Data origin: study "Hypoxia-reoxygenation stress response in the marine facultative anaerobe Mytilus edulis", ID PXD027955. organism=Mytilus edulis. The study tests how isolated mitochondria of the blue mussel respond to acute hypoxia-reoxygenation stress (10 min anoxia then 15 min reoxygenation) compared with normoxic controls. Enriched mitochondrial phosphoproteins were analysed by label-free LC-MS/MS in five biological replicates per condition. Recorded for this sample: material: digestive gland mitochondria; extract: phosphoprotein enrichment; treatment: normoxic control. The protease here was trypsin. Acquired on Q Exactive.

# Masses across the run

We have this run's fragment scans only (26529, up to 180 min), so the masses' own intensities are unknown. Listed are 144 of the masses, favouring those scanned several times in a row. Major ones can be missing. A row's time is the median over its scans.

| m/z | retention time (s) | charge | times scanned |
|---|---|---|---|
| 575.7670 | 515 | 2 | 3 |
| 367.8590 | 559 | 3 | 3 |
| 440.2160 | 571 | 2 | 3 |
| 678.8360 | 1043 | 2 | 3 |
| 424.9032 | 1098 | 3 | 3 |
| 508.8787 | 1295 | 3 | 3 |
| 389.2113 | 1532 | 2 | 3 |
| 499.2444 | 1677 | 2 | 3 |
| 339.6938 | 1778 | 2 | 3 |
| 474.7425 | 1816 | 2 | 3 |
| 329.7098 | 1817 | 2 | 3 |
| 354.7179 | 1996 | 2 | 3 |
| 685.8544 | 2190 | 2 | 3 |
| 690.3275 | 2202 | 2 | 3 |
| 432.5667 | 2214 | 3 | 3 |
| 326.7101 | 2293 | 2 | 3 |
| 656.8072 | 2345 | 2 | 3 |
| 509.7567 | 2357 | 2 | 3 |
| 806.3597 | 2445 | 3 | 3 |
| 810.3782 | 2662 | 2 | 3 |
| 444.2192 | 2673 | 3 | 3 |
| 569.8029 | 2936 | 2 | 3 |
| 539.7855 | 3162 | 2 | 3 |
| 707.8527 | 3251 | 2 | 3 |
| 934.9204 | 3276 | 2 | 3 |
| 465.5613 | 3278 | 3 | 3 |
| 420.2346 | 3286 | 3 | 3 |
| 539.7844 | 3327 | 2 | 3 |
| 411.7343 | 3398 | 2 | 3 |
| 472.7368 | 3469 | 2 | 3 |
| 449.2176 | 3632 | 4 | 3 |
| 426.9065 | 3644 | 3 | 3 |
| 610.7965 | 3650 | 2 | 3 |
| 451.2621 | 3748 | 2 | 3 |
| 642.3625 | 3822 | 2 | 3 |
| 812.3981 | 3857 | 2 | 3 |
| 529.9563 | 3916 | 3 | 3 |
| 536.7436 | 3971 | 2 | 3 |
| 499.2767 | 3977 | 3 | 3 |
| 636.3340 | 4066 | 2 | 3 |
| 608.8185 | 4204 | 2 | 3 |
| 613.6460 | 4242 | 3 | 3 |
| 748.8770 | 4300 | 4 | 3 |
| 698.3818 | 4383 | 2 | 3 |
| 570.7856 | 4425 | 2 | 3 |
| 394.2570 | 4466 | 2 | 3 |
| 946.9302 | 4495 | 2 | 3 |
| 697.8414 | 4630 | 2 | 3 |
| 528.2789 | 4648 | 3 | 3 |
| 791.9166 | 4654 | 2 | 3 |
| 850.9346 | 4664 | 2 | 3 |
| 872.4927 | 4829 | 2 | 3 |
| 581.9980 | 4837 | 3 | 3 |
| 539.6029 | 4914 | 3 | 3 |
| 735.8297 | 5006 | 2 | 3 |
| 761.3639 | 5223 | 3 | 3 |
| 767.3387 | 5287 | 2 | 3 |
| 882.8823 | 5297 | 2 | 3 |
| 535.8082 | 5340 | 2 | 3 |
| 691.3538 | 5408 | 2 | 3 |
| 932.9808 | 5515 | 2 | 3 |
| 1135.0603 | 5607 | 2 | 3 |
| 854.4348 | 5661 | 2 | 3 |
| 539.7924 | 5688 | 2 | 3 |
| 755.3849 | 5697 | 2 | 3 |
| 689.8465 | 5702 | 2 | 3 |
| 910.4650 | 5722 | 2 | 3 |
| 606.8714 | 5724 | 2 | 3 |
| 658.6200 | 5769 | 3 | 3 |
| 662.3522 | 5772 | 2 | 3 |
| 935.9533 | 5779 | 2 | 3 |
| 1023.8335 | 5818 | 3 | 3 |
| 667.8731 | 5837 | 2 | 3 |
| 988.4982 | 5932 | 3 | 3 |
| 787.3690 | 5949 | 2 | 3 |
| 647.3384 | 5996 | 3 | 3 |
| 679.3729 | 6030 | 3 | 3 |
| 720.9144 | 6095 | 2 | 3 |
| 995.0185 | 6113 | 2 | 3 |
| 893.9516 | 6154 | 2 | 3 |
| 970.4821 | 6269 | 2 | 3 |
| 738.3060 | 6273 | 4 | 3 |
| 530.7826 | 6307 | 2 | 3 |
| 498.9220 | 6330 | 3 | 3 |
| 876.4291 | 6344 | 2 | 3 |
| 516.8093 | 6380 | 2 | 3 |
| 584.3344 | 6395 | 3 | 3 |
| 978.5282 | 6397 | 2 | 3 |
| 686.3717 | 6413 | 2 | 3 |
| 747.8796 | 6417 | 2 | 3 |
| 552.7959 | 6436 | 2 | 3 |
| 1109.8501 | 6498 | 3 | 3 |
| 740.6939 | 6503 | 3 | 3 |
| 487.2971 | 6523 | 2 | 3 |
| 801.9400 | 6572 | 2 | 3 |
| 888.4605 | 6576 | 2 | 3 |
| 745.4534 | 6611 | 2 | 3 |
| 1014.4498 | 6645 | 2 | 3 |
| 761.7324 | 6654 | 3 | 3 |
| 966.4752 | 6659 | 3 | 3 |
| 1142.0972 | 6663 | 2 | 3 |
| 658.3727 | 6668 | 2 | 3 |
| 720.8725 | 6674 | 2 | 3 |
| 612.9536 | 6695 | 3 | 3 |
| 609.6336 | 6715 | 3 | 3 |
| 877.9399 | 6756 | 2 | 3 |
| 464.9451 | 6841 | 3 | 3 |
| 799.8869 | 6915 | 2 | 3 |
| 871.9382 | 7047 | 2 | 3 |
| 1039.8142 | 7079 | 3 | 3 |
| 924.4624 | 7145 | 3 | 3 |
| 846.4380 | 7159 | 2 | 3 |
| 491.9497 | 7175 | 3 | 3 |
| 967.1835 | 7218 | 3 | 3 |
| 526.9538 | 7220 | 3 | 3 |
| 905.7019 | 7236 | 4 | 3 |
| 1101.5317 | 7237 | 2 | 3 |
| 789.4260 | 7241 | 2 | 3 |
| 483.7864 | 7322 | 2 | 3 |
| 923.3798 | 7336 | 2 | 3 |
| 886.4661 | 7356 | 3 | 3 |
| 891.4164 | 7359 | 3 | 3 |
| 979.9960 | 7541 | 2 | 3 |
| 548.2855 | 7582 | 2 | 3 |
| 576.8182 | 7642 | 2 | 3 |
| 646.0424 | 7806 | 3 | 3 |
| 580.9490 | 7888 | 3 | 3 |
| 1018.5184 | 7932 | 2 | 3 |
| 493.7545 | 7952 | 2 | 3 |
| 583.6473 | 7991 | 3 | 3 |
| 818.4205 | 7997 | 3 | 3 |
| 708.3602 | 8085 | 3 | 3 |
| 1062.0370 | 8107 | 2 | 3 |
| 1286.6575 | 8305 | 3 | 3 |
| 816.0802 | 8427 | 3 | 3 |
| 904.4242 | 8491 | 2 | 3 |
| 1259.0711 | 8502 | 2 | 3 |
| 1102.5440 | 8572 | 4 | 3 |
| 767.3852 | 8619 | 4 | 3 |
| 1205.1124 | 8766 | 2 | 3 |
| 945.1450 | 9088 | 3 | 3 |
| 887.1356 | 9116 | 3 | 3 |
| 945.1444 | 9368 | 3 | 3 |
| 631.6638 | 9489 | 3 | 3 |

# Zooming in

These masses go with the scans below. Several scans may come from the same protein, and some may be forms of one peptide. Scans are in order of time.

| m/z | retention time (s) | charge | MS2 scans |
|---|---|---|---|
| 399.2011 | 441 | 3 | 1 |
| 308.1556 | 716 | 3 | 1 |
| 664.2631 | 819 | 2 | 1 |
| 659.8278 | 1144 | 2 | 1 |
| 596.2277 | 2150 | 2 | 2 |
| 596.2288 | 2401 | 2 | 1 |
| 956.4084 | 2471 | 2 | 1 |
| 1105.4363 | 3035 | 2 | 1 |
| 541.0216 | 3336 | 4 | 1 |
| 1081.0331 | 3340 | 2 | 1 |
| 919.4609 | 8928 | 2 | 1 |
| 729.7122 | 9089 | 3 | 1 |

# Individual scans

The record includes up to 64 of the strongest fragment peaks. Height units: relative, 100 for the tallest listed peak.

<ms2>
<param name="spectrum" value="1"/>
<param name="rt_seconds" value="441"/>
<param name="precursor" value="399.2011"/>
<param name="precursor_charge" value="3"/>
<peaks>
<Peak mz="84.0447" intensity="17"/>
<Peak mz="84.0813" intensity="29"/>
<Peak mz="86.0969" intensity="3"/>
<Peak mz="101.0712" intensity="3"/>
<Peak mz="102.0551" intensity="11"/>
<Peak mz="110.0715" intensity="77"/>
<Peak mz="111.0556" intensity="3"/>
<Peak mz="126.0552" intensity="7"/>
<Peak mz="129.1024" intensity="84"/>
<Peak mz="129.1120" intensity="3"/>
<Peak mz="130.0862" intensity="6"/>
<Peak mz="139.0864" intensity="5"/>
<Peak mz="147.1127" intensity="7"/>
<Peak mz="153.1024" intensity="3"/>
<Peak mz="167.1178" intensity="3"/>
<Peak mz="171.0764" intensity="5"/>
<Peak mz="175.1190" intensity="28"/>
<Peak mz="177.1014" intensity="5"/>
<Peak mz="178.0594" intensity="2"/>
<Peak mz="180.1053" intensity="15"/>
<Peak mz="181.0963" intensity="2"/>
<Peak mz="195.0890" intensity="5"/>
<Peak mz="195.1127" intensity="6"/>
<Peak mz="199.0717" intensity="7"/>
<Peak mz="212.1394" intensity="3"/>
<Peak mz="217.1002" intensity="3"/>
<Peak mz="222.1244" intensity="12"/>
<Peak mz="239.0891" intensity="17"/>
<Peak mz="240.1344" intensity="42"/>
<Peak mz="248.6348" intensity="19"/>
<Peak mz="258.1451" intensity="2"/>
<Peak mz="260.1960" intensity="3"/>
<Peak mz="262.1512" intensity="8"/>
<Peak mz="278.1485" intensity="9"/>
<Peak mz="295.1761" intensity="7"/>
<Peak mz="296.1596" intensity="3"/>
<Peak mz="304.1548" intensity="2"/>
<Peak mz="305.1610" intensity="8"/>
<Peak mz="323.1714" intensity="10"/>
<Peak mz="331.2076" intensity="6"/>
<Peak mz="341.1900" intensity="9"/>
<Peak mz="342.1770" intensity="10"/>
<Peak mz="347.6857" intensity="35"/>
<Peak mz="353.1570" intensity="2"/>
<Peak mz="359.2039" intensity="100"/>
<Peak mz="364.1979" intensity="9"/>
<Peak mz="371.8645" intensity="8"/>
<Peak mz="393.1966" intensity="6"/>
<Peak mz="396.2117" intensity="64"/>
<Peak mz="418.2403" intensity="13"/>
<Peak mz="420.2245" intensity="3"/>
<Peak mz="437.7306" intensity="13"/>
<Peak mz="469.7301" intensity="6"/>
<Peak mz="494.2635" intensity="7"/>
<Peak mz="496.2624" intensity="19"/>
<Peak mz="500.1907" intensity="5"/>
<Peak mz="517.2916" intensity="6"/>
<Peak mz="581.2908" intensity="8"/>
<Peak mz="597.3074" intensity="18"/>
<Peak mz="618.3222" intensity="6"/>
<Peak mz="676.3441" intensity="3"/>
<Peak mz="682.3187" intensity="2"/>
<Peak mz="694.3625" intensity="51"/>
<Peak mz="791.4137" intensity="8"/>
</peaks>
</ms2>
Interpreted peaks:
84.0447 immonium E-18
84.0813 immonium K-17
102.0551 a1
110.0715 immonium H
129.1120 immonium R
167.1178 int PP-28
175.1190 y1
180.1053 y3^2+
195.1127 int PP
240.1344 b2-18
248.6348 y4^2+
258.1451 b2
262.1512 y2
278.1485 int PPT-18
296.1596 int PPT
341.1900 y3-18
342.1770 y3-17
347.6857 y6^2+
359.2039 y3
393.1966 p-18^3+
396.2117 y7^2+
437.7306 y8-64^2+
469.7301 y8^2+
496.2624 y4
597.3074 y5
682.3187 b6-18
694.3625 y6
791.4137 y7
Best candidate: EKM(ox)PPTHPSR
Confidence in the match: confident, 99%

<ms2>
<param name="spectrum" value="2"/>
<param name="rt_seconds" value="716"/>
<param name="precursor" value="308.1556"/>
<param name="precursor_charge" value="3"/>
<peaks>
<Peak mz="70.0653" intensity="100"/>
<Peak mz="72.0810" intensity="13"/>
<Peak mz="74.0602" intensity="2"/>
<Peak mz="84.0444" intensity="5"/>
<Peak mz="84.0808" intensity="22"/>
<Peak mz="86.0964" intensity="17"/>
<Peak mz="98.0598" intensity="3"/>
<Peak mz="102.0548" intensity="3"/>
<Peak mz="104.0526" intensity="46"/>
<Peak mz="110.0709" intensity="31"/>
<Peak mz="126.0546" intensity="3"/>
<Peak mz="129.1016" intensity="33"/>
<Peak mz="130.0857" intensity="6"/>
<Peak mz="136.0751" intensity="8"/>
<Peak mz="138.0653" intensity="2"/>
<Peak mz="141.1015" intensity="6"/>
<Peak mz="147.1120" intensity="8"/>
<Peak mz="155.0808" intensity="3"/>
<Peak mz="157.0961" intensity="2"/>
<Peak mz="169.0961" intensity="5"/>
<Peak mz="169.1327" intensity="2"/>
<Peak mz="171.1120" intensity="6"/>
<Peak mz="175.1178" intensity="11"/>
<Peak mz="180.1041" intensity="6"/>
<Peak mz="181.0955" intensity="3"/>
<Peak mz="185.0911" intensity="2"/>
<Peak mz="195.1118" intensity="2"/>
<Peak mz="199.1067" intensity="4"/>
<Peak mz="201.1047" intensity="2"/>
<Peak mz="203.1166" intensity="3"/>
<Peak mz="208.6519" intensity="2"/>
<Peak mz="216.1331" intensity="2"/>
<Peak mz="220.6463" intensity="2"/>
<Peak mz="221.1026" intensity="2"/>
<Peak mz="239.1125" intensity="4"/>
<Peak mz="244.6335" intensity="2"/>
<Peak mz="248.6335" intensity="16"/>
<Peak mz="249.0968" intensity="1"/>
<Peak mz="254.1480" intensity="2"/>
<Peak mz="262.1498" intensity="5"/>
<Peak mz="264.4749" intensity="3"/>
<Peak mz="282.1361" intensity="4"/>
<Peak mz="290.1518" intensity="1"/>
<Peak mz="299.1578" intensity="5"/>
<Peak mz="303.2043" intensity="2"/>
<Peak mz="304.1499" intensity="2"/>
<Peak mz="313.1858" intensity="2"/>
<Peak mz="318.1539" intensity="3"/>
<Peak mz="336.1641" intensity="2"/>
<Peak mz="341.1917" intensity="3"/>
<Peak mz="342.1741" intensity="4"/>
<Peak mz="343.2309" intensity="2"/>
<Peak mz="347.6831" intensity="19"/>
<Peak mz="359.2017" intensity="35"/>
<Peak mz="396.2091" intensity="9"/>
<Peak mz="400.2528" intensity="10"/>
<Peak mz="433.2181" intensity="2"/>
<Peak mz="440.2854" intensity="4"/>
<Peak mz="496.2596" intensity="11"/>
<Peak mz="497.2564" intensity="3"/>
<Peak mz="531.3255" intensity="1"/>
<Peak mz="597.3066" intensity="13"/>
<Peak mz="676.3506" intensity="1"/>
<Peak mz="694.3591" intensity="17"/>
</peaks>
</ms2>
Against scan 1, the neutral mass is about 273.14 Da lighter. Shared peaks include that scan's y3, y3^2+, y4, y4^2+, y5, y6, y6^2+ and y7^2+.
Interpreted peaks:
70.0653 immonium P
74.0602 immonium T
104.0526 immonium M
110.0709 immonium H
157.0961 int PS-28
171.1120 int PT-28
175.1178 y1
180.1041 y3^2+
181.0955 int PT-18
185.0911 int PS
195.1118 int PP
199.1067 int PT
201.1047 a2
221.1026 int TH-18
239.1125 int TH
248.6335 y4^2+
262.1498 y2
264.4749 y7^3+
290.1518 y5-18^2+
299.1578 y5^2+
318.1539 int PTH-18
336.1641 int PTH
341.1917 y3-18
342.1741 y3-17
347.6831 y6^2+
359.2017 y3
396.2091 y7^2+
433.2181 int PPTH
496.2596 y4
597.3066 y5
676.3506 y6-18
694.3591 y6
Best candidate: MPPTHPSR
Confidence in the match: confident, 99%

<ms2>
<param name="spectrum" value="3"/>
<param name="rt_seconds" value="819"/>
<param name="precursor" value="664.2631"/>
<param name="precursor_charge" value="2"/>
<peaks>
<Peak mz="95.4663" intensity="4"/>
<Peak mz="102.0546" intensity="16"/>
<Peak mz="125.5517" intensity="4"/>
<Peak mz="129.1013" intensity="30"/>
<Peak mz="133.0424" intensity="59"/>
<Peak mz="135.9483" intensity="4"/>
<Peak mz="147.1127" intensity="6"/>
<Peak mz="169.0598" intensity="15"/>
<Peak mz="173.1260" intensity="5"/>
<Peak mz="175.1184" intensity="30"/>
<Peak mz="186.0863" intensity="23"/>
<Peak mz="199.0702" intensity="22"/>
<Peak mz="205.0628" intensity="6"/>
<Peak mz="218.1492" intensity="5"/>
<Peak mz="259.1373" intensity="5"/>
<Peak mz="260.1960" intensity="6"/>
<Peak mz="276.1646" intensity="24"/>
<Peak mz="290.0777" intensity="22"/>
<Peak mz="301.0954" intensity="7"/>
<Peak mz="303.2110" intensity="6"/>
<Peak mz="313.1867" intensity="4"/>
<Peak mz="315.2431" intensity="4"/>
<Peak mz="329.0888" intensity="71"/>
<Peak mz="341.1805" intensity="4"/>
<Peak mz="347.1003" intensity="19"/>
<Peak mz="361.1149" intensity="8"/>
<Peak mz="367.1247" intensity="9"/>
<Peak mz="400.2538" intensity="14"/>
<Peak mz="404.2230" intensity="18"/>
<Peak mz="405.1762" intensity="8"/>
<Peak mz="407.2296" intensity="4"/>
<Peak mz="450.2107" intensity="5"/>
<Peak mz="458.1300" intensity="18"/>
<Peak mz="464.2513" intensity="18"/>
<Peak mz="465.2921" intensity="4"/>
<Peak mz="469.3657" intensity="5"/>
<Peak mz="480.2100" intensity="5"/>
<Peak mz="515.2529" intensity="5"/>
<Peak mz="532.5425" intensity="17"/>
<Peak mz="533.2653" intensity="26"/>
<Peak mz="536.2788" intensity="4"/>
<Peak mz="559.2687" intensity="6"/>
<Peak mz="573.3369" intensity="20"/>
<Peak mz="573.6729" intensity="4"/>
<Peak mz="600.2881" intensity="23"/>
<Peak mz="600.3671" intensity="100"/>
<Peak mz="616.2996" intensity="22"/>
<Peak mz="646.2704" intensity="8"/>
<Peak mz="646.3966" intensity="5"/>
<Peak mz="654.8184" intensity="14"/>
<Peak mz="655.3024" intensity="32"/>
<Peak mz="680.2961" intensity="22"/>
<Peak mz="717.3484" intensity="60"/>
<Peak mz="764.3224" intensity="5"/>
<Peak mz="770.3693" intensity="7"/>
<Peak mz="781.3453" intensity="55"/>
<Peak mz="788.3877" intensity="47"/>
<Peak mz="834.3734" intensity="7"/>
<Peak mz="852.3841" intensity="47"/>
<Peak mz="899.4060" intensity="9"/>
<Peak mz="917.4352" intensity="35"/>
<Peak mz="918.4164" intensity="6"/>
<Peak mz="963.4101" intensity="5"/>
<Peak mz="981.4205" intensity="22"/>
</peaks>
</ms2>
Interpreted peaks:
102.0546 a1
133.0424 immonium C(cam)
169.0598 b2-18
175.1184 y1
259.1373 y2-17
276.1646 y2
329.0888 b3-18
347.1003 b3
361.1149 int C(cam)EA
404.2230 y3
458.1300 b4-18
515.2529 y4-18
533.2653 y4
616.2996 y5-64
680.2961 y5
717.3484 y6-64
764.3224 y6-17
781.3453 y6
788.3877 y7-64
834.3734 y7-18
852.3841 y7
963.4101 y8-18
981.4205 y8
Best candidate: EGC(cam)EATM(ox)EQTR
Confidence in the match: confident, 99%

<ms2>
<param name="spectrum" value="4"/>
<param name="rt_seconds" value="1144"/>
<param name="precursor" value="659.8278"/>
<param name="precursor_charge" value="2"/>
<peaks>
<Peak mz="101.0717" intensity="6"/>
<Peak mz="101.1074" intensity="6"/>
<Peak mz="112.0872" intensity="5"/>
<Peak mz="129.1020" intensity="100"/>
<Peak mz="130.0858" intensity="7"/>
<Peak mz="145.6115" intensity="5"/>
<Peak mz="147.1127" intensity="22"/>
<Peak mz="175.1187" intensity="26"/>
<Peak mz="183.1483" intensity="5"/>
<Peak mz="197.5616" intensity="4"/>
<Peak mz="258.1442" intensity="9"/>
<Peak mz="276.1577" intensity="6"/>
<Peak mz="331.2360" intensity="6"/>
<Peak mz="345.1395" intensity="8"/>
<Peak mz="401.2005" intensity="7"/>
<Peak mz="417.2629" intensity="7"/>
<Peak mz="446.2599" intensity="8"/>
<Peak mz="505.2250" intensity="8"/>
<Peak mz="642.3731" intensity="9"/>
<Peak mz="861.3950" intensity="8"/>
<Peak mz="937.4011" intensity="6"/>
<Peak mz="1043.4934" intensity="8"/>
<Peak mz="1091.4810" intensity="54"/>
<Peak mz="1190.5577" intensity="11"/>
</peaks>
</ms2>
Interpreted peaks:
101.1074 a1
129.1020 y1-18
130.0858 y1-17
147.1127 y1
258.1442 y2-18
276.1577 y2
345.1395 int TEN
505.2250 y4
861.3950 y7
1043.4934 b9
1091.4810 y9
1190.5577 y10
Best candidate: KVTENLENDEK
Confidence in the match: confident, 99%

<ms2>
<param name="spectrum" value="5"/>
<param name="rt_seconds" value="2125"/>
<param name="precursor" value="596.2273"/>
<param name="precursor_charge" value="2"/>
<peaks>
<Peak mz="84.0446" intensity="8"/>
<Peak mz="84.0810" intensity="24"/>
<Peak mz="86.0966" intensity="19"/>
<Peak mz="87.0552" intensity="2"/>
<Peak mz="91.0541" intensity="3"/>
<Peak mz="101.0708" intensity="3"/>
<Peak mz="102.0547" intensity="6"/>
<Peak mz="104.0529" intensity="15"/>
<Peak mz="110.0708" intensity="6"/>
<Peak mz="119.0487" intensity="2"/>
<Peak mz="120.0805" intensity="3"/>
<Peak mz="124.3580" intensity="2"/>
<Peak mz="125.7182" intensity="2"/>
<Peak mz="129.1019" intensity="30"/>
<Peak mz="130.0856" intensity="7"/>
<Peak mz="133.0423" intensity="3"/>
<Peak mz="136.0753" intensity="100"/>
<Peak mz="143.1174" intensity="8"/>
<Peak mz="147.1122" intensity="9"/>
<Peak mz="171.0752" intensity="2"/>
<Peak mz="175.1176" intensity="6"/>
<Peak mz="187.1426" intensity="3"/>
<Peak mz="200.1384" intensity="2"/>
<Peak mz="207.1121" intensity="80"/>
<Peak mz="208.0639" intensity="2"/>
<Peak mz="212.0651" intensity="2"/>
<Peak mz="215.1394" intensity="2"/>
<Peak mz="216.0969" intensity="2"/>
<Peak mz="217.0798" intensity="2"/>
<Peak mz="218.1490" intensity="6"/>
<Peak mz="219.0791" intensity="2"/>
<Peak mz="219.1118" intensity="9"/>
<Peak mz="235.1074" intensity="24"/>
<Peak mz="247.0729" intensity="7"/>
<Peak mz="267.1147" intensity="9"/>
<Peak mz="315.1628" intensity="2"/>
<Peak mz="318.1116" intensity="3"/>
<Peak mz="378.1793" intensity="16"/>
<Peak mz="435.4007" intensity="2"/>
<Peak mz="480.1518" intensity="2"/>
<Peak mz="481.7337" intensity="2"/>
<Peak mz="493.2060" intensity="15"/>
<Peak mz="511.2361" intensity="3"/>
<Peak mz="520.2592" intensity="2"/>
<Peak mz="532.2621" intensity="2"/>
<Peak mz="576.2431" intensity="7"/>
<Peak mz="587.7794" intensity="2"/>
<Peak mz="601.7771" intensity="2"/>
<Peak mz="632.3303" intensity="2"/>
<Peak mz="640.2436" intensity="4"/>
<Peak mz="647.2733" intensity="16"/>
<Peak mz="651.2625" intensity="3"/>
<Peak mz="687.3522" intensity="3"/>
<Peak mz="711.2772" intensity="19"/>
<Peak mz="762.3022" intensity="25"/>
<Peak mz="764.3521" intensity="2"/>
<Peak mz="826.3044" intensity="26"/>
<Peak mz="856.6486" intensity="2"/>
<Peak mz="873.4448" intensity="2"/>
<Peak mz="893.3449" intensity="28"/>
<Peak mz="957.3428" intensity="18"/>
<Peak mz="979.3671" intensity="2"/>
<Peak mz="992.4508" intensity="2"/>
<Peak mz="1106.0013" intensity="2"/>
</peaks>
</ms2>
Interpreted peaks:
84.0810 immonium K-17
104.0529 immonium M
129.1019 y1-18
130.0856 y1-17
133.0423 immonium C(cam)
136.0753 immonium Y
147.1122 y1
200.1384 y2-18
207.1121 a2
218.1490 y2
219.0791 int AM(ox)
235.1074 b2
247.0729 int MD
318.1116 int MDA
378.1793 y3
493.2060 y4
576.2431 y5-64
640.2436 y5
711.2772 y6
762.3022 y7-64
826.3044 y7
893.3449 y8-64
957.3428 y8
Best candidate: AYMDAM(ox)DC(cam)AK
Confidence in the match: confident, 99%

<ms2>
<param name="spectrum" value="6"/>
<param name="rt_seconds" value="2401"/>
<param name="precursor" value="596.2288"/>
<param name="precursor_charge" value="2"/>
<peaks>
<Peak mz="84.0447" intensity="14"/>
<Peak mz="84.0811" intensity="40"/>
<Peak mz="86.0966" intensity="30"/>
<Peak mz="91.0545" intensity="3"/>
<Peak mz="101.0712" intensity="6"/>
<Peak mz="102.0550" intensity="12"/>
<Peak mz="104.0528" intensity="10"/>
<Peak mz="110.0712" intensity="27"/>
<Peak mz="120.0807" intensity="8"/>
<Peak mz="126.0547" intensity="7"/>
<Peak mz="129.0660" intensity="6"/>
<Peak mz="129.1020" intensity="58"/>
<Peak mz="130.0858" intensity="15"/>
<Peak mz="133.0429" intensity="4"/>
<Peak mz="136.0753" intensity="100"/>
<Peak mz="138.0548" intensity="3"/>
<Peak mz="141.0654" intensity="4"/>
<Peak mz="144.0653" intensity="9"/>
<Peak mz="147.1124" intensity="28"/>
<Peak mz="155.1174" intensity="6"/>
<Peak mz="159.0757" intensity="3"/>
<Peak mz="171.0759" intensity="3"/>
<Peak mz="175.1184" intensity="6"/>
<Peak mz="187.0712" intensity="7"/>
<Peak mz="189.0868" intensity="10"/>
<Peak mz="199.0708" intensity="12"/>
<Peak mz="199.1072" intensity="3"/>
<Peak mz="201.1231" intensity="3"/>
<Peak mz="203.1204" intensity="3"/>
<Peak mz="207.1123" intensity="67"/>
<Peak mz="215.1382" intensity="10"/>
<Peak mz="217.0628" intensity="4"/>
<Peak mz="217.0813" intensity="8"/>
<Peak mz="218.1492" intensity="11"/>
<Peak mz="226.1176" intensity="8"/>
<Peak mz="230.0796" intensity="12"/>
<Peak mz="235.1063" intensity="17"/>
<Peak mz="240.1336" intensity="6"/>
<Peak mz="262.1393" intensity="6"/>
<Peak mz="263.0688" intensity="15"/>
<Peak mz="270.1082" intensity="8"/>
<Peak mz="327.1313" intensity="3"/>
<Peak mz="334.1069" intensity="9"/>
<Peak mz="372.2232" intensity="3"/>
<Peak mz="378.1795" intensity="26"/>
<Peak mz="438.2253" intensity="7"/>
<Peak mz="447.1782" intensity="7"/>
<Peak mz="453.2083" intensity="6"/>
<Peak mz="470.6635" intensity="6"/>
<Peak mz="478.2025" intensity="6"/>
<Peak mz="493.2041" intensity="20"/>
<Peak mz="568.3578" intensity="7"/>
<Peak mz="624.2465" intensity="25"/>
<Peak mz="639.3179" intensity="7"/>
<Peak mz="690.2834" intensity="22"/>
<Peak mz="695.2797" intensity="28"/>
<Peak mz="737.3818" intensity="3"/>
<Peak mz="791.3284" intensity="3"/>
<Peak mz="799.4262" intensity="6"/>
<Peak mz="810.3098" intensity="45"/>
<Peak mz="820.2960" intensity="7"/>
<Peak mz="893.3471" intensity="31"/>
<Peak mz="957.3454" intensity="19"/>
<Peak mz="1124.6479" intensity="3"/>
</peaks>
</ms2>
Same precursor as scan 5, but 5 min later. A modification may sit on another residue here, which would move the fragments between the two sites. The peaks in common include that scan's b2, y1, y2, y3, y4 and y8.
Interpreted peaks:
84.0811 immonium K-17
104.0528 immonium M
129.1020 y1-18
130.0858 y1-17
133.0429 immonium C(cam)
136.0753 immonium Y
147.1124 y1
159.0757 int DA-28
187.0712 int DA
201.1231 y2-17
207.1123 a2
218.1492 y2
235.1063 b2
263.0688 int M(ox)D
334.1069 int M(ox)DA
378.1795 y3
470.6635 y8-17^2+
493.2041 y4
624.2465 y5
695.2797 y6
810.3098 y7
893.3471 y8-64
957.3454 y8
Best candidate: AYM(ox)DAMDC(cam)AK
Confidence in the match: confident, 99%

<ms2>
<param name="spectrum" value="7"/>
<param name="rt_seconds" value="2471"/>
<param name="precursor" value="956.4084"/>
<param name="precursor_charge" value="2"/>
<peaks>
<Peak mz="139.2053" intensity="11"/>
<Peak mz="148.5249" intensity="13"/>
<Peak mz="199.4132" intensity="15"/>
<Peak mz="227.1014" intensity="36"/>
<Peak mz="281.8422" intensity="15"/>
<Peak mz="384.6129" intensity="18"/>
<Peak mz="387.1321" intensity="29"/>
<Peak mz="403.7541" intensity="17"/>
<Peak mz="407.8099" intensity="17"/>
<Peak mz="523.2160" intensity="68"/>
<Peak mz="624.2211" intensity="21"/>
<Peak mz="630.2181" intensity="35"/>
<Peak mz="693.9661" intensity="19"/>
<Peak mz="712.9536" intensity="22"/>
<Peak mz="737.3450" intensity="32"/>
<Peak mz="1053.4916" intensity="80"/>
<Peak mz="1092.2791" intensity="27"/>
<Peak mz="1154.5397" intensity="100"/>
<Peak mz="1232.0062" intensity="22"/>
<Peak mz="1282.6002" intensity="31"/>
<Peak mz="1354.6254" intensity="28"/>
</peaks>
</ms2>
Interpreted peaks:
227.1014 int PE
387.1321 int PEC(cam)
523.2160 y4
630.2181 b6
737.3450 y6
1053.4916 y9
1154.5397 y10
1282.6002 y11
Best candidate: GDPEC(cam)AQTSTQTISC(cam)EK
Confidence in the match: fairly confident, 90%

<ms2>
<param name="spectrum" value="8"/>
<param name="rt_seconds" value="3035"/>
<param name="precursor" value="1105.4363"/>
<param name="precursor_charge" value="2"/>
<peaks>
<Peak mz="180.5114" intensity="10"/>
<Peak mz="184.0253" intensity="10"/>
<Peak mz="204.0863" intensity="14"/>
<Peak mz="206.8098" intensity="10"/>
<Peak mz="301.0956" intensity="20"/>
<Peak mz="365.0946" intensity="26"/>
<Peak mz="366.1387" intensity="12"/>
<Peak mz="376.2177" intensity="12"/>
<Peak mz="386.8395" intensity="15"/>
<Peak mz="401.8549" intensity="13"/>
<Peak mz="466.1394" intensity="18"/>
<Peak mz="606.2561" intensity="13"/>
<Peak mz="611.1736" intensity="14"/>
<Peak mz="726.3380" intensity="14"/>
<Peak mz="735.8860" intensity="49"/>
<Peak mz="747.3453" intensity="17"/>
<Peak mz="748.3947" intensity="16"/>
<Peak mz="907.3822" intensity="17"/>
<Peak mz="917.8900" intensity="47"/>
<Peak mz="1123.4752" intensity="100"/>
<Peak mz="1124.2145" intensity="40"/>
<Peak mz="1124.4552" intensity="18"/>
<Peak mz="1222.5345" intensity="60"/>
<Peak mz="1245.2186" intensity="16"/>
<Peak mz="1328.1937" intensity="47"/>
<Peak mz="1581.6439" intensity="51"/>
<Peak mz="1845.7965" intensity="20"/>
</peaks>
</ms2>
Interpreted peaks:
301.0956 b3-64
365.0946 b3
376.2177 y3
466.1394 b4
907.3822 y7
1123.4752 y9
1222.5345 y10
1581.6439 y13
1845.7965 y15
Best candidate: M(ox)GC(cam)TYTEEVSEC(cam)NQETQK
Confidence in the match: fairly confident, 90%

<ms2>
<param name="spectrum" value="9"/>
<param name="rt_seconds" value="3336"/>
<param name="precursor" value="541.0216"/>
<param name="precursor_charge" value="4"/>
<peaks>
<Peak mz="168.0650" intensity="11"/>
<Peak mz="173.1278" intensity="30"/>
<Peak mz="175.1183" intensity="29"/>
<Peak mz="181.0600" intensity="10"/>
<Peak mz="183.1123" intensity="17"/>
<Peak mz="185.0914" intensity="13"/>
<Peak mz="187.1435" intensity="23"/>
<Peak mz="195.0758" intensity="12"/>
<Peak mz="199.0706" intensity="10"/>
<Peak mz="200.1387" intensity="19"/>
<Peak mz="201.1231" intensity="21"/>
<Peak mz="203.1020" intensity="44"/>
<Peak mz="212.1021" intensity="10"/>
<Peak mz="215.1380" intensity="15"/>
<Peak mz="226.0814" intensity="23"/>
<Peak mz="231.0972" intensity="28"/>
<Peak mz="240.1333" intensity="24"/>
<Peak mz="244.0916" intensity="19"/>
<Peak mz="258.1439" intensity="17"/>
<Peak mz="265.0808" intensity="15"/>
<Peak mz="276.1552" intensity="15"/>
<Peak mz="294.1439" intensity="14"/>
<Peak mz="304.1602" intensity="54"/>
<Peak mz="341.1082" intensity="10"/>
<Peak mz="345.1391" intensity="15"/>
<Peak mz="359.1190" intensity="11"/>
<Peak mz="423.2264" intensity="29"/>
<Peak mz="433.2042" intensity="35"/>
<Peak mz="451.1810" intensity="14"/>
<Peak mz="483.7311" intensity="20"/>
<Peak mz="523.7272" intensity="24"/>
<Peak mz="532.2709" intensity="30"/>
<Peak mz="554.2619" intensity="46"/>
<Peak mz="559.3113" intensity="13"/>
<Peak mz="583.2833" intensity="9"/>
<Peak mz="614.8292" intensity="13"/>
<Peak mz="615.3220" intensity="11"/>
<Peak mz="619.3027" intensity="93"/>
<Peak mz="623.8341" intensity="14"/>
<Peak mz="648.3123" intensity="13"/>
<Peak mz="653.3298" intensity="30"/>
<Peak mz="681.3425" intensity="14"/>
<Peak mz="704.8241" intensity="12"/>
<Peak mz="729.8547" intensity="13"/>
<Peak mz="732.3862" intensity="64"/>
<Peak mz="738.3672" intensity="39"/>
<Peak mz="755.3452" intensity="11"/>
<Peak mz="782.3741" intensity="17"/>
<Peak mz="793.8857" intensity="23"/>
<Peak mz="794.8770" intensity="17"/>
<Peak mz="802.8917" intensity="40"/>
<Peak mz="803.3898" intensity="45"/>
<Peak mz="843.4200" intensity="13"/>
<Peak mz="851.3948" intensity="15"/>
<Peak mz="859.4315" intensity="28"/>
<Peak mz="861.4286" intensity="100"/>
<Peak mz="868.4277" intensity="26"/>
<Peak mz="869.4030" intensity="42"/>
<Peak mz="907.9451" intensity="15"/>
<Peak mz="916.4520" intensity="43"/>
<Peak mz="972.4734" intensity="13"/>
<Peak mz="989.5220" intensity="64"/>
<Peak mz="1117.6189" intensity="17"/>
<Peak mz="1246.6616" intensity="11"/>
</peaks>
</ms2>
Interpreted peaks:
173.1278 a2
175.1183 y1
183.1123 b2-18
201.1231 b2
203.1020 int TE-28
226.0814 int EN-18
231.0972 int TE
240.1333 int EK-18
244.0916 int EN
258.1439 int EK
304.1602 y2
341.1082 int END-18
345.1391 int TEN
359.1190 int END
433.2042 y3
532.2709 y4
559.3113 y9^2+
614.8292 y10-18^2+
615.3220 y10-17^2+
619.3027 y5
623.8341 y10^2+
681.3425 y11^2+
729.8547 y12-17^2+
732.3862 y6
738.3672 y12^2+
793.8857 y13-18^2+
802.8917 y13^2+
803.3898 y13^2+ M+1
843.4200 y7-18
859.4315 y14^2+
861.4286 y7
907.9451 y15-17^2+
916.4520 y15^2+
989.5220 y8
1117.6189 y9
1246.6616 y10
Best candidate: VTENLENDEKKELSVEER
Confidence in the match: confident, 99%

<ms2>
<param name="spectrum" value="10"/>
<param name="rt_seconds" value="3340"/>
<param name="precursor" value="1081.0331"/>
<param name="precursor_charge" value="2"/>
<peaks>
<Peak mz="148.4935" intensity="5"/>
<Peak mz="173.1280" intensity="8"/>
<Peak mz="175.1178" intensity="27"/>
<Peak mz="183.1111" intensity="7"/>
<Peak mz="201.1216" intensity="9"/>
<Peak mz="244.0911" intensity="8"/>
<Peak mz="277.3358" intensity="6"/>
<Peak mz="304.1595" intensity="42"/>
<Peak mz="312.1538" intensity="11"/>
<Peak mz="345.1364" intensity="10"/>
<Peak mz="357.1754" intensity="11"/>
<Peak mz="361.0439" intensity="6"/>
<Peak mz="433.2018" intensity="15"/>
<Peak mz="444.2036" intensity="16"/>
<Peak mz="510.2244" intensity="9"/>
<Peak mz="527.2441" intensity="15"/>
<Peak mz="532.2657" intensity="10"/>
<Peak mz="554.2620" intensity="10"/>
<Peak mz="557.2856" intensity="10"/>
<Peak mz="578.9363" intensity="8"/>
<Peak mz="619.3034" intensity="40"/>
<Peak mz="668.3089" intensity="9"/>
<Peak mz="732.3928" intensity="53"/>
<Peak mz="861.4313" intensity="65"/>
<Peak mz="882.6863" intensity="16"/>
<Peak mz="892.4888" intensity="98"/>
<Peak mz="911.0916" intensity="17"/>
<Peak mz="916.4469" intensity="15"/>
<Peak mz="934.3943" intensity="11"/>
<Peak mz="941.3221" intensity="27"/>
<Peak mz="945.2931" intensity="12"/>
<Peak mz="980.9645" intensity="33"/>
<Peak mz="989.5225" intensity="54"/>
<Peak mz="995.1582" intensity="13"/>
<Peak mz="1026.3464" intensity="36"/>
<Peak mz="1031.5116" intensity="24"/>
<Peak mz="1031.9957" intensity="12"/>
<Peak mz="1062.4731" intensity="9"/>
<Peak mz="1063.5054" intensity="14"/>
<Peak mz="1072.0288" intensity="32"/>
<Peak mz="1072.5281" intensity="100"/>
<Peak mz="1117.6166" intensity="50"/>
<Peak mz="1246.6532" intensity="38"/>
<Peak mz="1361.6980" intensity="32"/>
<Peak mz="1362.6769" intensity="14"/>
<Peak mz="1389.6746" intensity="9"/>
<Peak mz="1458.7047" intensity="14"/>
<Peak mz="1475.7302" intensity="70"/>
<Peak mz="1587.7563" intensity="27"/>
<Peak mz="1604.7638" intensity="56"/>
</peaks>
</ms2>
The same neutral mass as scan 9, in a different charge state and at about the same time. The peaks in common include scan 9's y4, y5, y6, y7, y8, y9, y10 and y15^2+.
Interpreted peaks:
173.1280 a2
175.1178 y1
183.1111 b2-18
201.1216 b2
244.0911 int EN
304.1595 y2
312.1538 b3-18
345.1364 int TEN
357.1754 int ENL
433.2018 y3
444.2036 b4
532.2657 y4
557.2856 b5
619.3034 y5
668.3089 b6-18
732.3928 y6
861.4313 y7
916.4469 y15^2+
980.9645 y16^2+
989.5225 y8
1031.5116 y17^2+
1072.0288 p-18^2+
1072.5281 p-17^2+
1117.6166 y9
1246.6532 y10
1361.6980 y11
1458.7047 y12-17
1475.7302 y12
1587.7563 y13-17
1604.7638 y13
Best candidate: VTENLENDEKKELSVEER
Confidence in the match: confident, 99%

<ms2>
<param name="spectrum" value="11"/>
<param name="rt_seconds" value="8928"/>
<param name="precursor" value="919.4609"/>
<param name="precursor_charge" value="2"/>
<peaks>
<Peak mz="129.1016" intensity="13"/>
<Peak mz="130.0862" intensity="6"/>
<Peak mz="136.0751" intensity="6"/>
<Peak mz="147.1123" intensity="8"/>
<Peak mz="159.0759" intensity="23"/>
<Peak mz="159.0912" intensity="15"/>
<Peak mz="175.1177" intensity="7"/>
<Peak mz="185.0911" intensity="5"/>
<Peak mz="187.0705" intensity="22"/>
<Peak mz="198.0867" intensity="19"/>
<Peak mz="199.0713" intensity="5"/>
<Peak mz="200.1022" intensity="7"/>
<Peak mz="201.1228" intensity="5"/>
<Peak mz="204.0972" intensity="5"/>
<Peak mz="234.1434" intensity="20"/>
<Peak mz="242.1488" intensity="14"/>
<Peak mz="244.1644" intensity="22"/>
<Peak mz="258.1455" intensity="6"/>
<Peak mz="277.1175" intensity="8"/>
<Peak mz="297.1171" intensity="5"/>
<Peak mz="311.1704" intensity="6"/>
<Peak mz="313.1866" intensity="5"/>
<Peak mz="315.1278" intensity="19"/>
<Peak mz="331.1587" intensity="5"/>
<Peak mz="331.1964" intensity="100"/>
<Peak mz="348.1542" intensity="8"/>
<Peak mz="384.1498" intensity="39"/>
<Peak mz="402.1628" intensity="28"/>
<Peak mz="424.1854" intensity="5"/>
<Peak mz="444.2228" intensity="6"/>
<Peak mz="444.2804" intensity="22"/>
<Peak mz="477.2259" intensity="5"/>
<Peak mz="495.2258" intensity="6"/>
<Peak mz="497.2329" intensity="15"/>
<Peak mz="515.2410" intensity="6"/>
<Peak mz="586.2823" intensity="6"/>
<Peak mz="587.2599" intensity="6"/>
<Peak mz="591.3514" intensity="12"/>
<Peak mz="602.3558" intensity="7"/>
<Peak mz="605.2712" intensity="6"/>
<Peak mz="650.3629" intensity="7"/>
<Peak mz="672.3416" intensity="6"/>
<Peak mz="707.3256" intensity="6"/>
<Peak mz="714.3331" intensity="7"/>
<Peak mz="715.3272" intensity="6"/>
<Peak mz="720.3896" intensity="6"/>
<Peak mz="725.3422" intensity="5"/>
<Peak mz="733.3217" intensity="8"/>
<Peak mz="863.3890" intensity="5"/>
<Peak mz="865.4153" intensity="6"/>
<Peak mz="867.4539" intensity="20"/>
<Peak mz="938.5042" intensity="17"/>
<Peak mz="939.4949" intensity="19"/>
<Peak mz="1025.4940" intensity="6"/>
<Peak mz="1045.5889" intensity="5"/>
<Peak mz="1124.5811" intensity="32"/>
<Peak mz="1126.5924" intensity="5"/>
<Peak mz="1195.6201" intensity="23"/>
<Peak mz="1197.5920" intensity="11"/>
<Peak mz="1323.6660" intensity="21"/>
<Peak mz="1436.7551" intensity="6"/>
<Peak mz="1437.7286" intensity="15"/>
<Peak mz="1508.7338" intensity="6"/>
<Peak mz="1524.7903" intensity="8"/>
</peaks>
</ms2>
Interpreted peaks:
129.1016 y1-18
130.0862 y1-17
147.1123 y1
159.0759 a2
159.0912 immonium W
185.0911 int PS
187.0705 b2
200.1022 int AQ
201.1228 int SL
234.1434 y2
242.1488 int LQ
277.1175 int FE
297.1171 b3-18
313.1866 y3-18
315.1278 b3
331.1964 y3
348.1542 int AFE
384.1498 b4-18
402.1628 b4
424.1854 int FEF
444.2804 y4
495.2258 int AFEF
497.2329 b5-18
515.2410 b5
591.3514 y5
714.3331 b7
720.3896 y6
867.4539 y7
938.5042 y8
1124.5811 y9
1195.6201 y10
1323.6660 y11
1436.7551 y12
Best candidate: DAQSLQAWAFEFLPSK
Confidence in the match: confident, 99%

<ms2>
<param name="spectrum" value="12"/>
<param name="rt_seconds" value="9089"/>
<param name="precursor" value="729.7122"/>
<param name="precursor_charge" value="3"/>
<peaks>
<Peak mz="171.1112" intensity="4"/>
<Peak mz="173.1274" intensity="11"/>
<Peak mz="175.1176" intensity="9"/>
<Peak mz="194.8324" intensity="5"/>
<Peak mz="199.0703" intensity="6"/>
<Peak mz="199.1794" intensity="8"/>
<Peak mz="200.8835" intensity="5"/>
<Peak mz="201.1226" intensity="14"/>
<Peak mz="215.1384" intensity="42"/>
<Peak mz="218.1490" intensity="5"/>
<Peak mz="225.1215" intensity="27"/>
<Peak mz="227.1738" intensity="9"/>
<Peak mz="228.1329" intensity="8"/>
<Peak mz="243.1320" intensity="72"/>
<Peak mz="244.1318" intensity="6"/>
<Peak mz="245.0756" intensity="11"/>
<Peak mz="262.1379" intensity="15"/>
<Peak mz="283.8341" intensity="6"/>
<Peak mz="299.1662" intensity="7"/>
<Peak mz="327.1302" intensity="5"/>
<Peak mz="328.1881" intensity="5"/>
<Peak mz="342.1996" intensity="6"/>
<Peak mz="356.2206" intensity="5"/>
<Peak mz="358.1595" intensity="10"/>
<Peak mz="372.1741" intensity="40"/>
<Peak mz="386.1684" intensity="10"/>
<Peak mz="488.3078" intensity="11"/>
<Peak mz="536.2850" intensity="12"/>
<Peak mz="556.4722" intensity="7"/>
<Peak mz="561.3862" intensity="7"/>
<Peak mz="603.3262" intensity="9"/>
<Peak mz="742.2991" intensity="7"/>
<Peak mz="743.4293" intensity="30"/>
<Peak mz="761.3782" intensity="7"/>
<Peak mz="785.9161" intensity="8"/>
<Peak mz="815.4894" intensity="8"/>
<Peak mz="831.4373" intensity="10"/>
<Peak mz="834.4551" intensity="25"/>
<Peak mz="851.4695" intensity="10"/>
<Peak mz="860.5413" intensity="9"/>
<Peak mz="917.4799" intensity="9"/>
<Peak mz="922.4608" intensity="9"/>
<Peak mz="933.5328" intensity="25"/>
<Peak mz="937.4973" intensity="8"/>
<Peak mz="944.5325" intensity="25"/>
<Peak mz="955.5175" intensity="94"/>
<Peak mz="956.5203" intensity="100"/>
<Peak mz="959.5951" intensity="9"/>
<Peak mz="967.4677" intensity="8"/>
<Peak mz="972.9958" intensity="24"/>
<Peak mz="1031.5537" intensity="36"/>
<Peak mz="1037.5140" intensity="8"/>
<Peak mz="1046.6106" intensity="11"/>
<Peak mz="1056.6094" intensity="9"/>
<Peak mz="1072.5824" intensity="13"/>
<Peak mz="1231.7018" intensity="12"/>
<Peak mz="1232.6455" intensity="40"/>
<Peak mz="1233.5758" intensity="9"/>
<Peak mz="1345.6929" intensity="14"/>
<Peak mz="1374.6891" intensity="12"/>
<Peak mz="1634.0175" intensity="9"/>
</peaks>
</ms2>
Interpreted peaks:
215.1384 a2
225.1215 b2-18
243.1320 b2
244.1318 y2-18
262.1379 y2
342.1996 int EVL
358.1595 b3
488.3078 y4
603.3262 y5
785.9161 y13-17^2+
815.4894 y7
937.4973 b8-18
944.5325 y8
955.5175 b8
956.5203 b8 M+1
972.9958 y16^2+
1037.5140 y17^2+
1072.5824 y9
1345.6929 y11
Best candidate: LEDELNKIC(cam)QEVLDLLDK
Confidence in the match: confident, 99%

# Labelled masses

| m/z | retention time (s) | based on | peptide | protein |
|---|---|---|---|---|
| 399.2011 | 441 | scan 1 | EKM(ox)PPTHPSR | YWHAB_Q_Z (A0A8S3TGS3) |
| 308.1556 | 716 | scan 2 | MPPTHPSR | YWHAB_Q_Z (A0A8S3TGS3) |
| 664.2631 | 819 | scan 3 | EGC(cam)EATM(ox)EQTR | PTN (A0A8S3VQP2) |
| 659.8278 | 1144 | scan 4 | KVTENLENDEK | YWHAB_Q_Z (A0A8S3TGS3) |
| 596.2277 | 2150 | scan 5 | AYMDAM(ox)DC(cam)AK | YWHAB_Q_Z (A0A8S3TGS3) |
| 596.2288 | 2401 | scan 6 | AYM(ox)DAMDC(cam)AK | YWHAB_Q_Z (A0A8S3TGS3) |
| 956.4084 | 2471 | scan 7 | GDPEC(cam)AQTSTQTISC(cam)EK | PTN (A0A8S3VQP2) |
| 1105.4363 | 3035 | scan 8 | M(ox)GC(cam)TYTEEVSEC(cam)NQETQK | PTN (A0A8S3VQP2) |
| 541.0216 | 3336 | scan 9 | VTENLENDEKKELSVEER | YWHAB_Q_Z (A0A8S3TGS3) |
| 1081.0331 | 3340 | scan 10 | VTENLENDEKKELSVEER | YWHAB_Q_Z (A0A8S3TGS3) |
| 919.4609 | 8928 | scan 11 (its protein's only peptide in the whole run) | DAQSLQAWAFEFLPSK | DnaJ homolog subfamily C member 10 (A0A8S3S284) (rests on one peptide) |
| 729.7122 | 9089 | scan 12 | LEDELNKIC(cam)QEVLDLLDK | YWHAB_Q_Z (A0A8S3TGS3) |

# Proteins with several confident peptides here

- Scans 1, 2, 4, 5, 6, 9, 10 and 12: 6 peptides of YWHAB_Q_Z (MEDL_42393, A0A8S3TGS3). These scans cover residues 31-49, 94-111 and 156-175 of its 248 residues.
- Scans 3, 7 and 8: 3 peptides of PTN (MEDL_67929, A0A8S3VQP2). These scans cover residues 94-104, 139-155 and 193-210 of its 279 residues.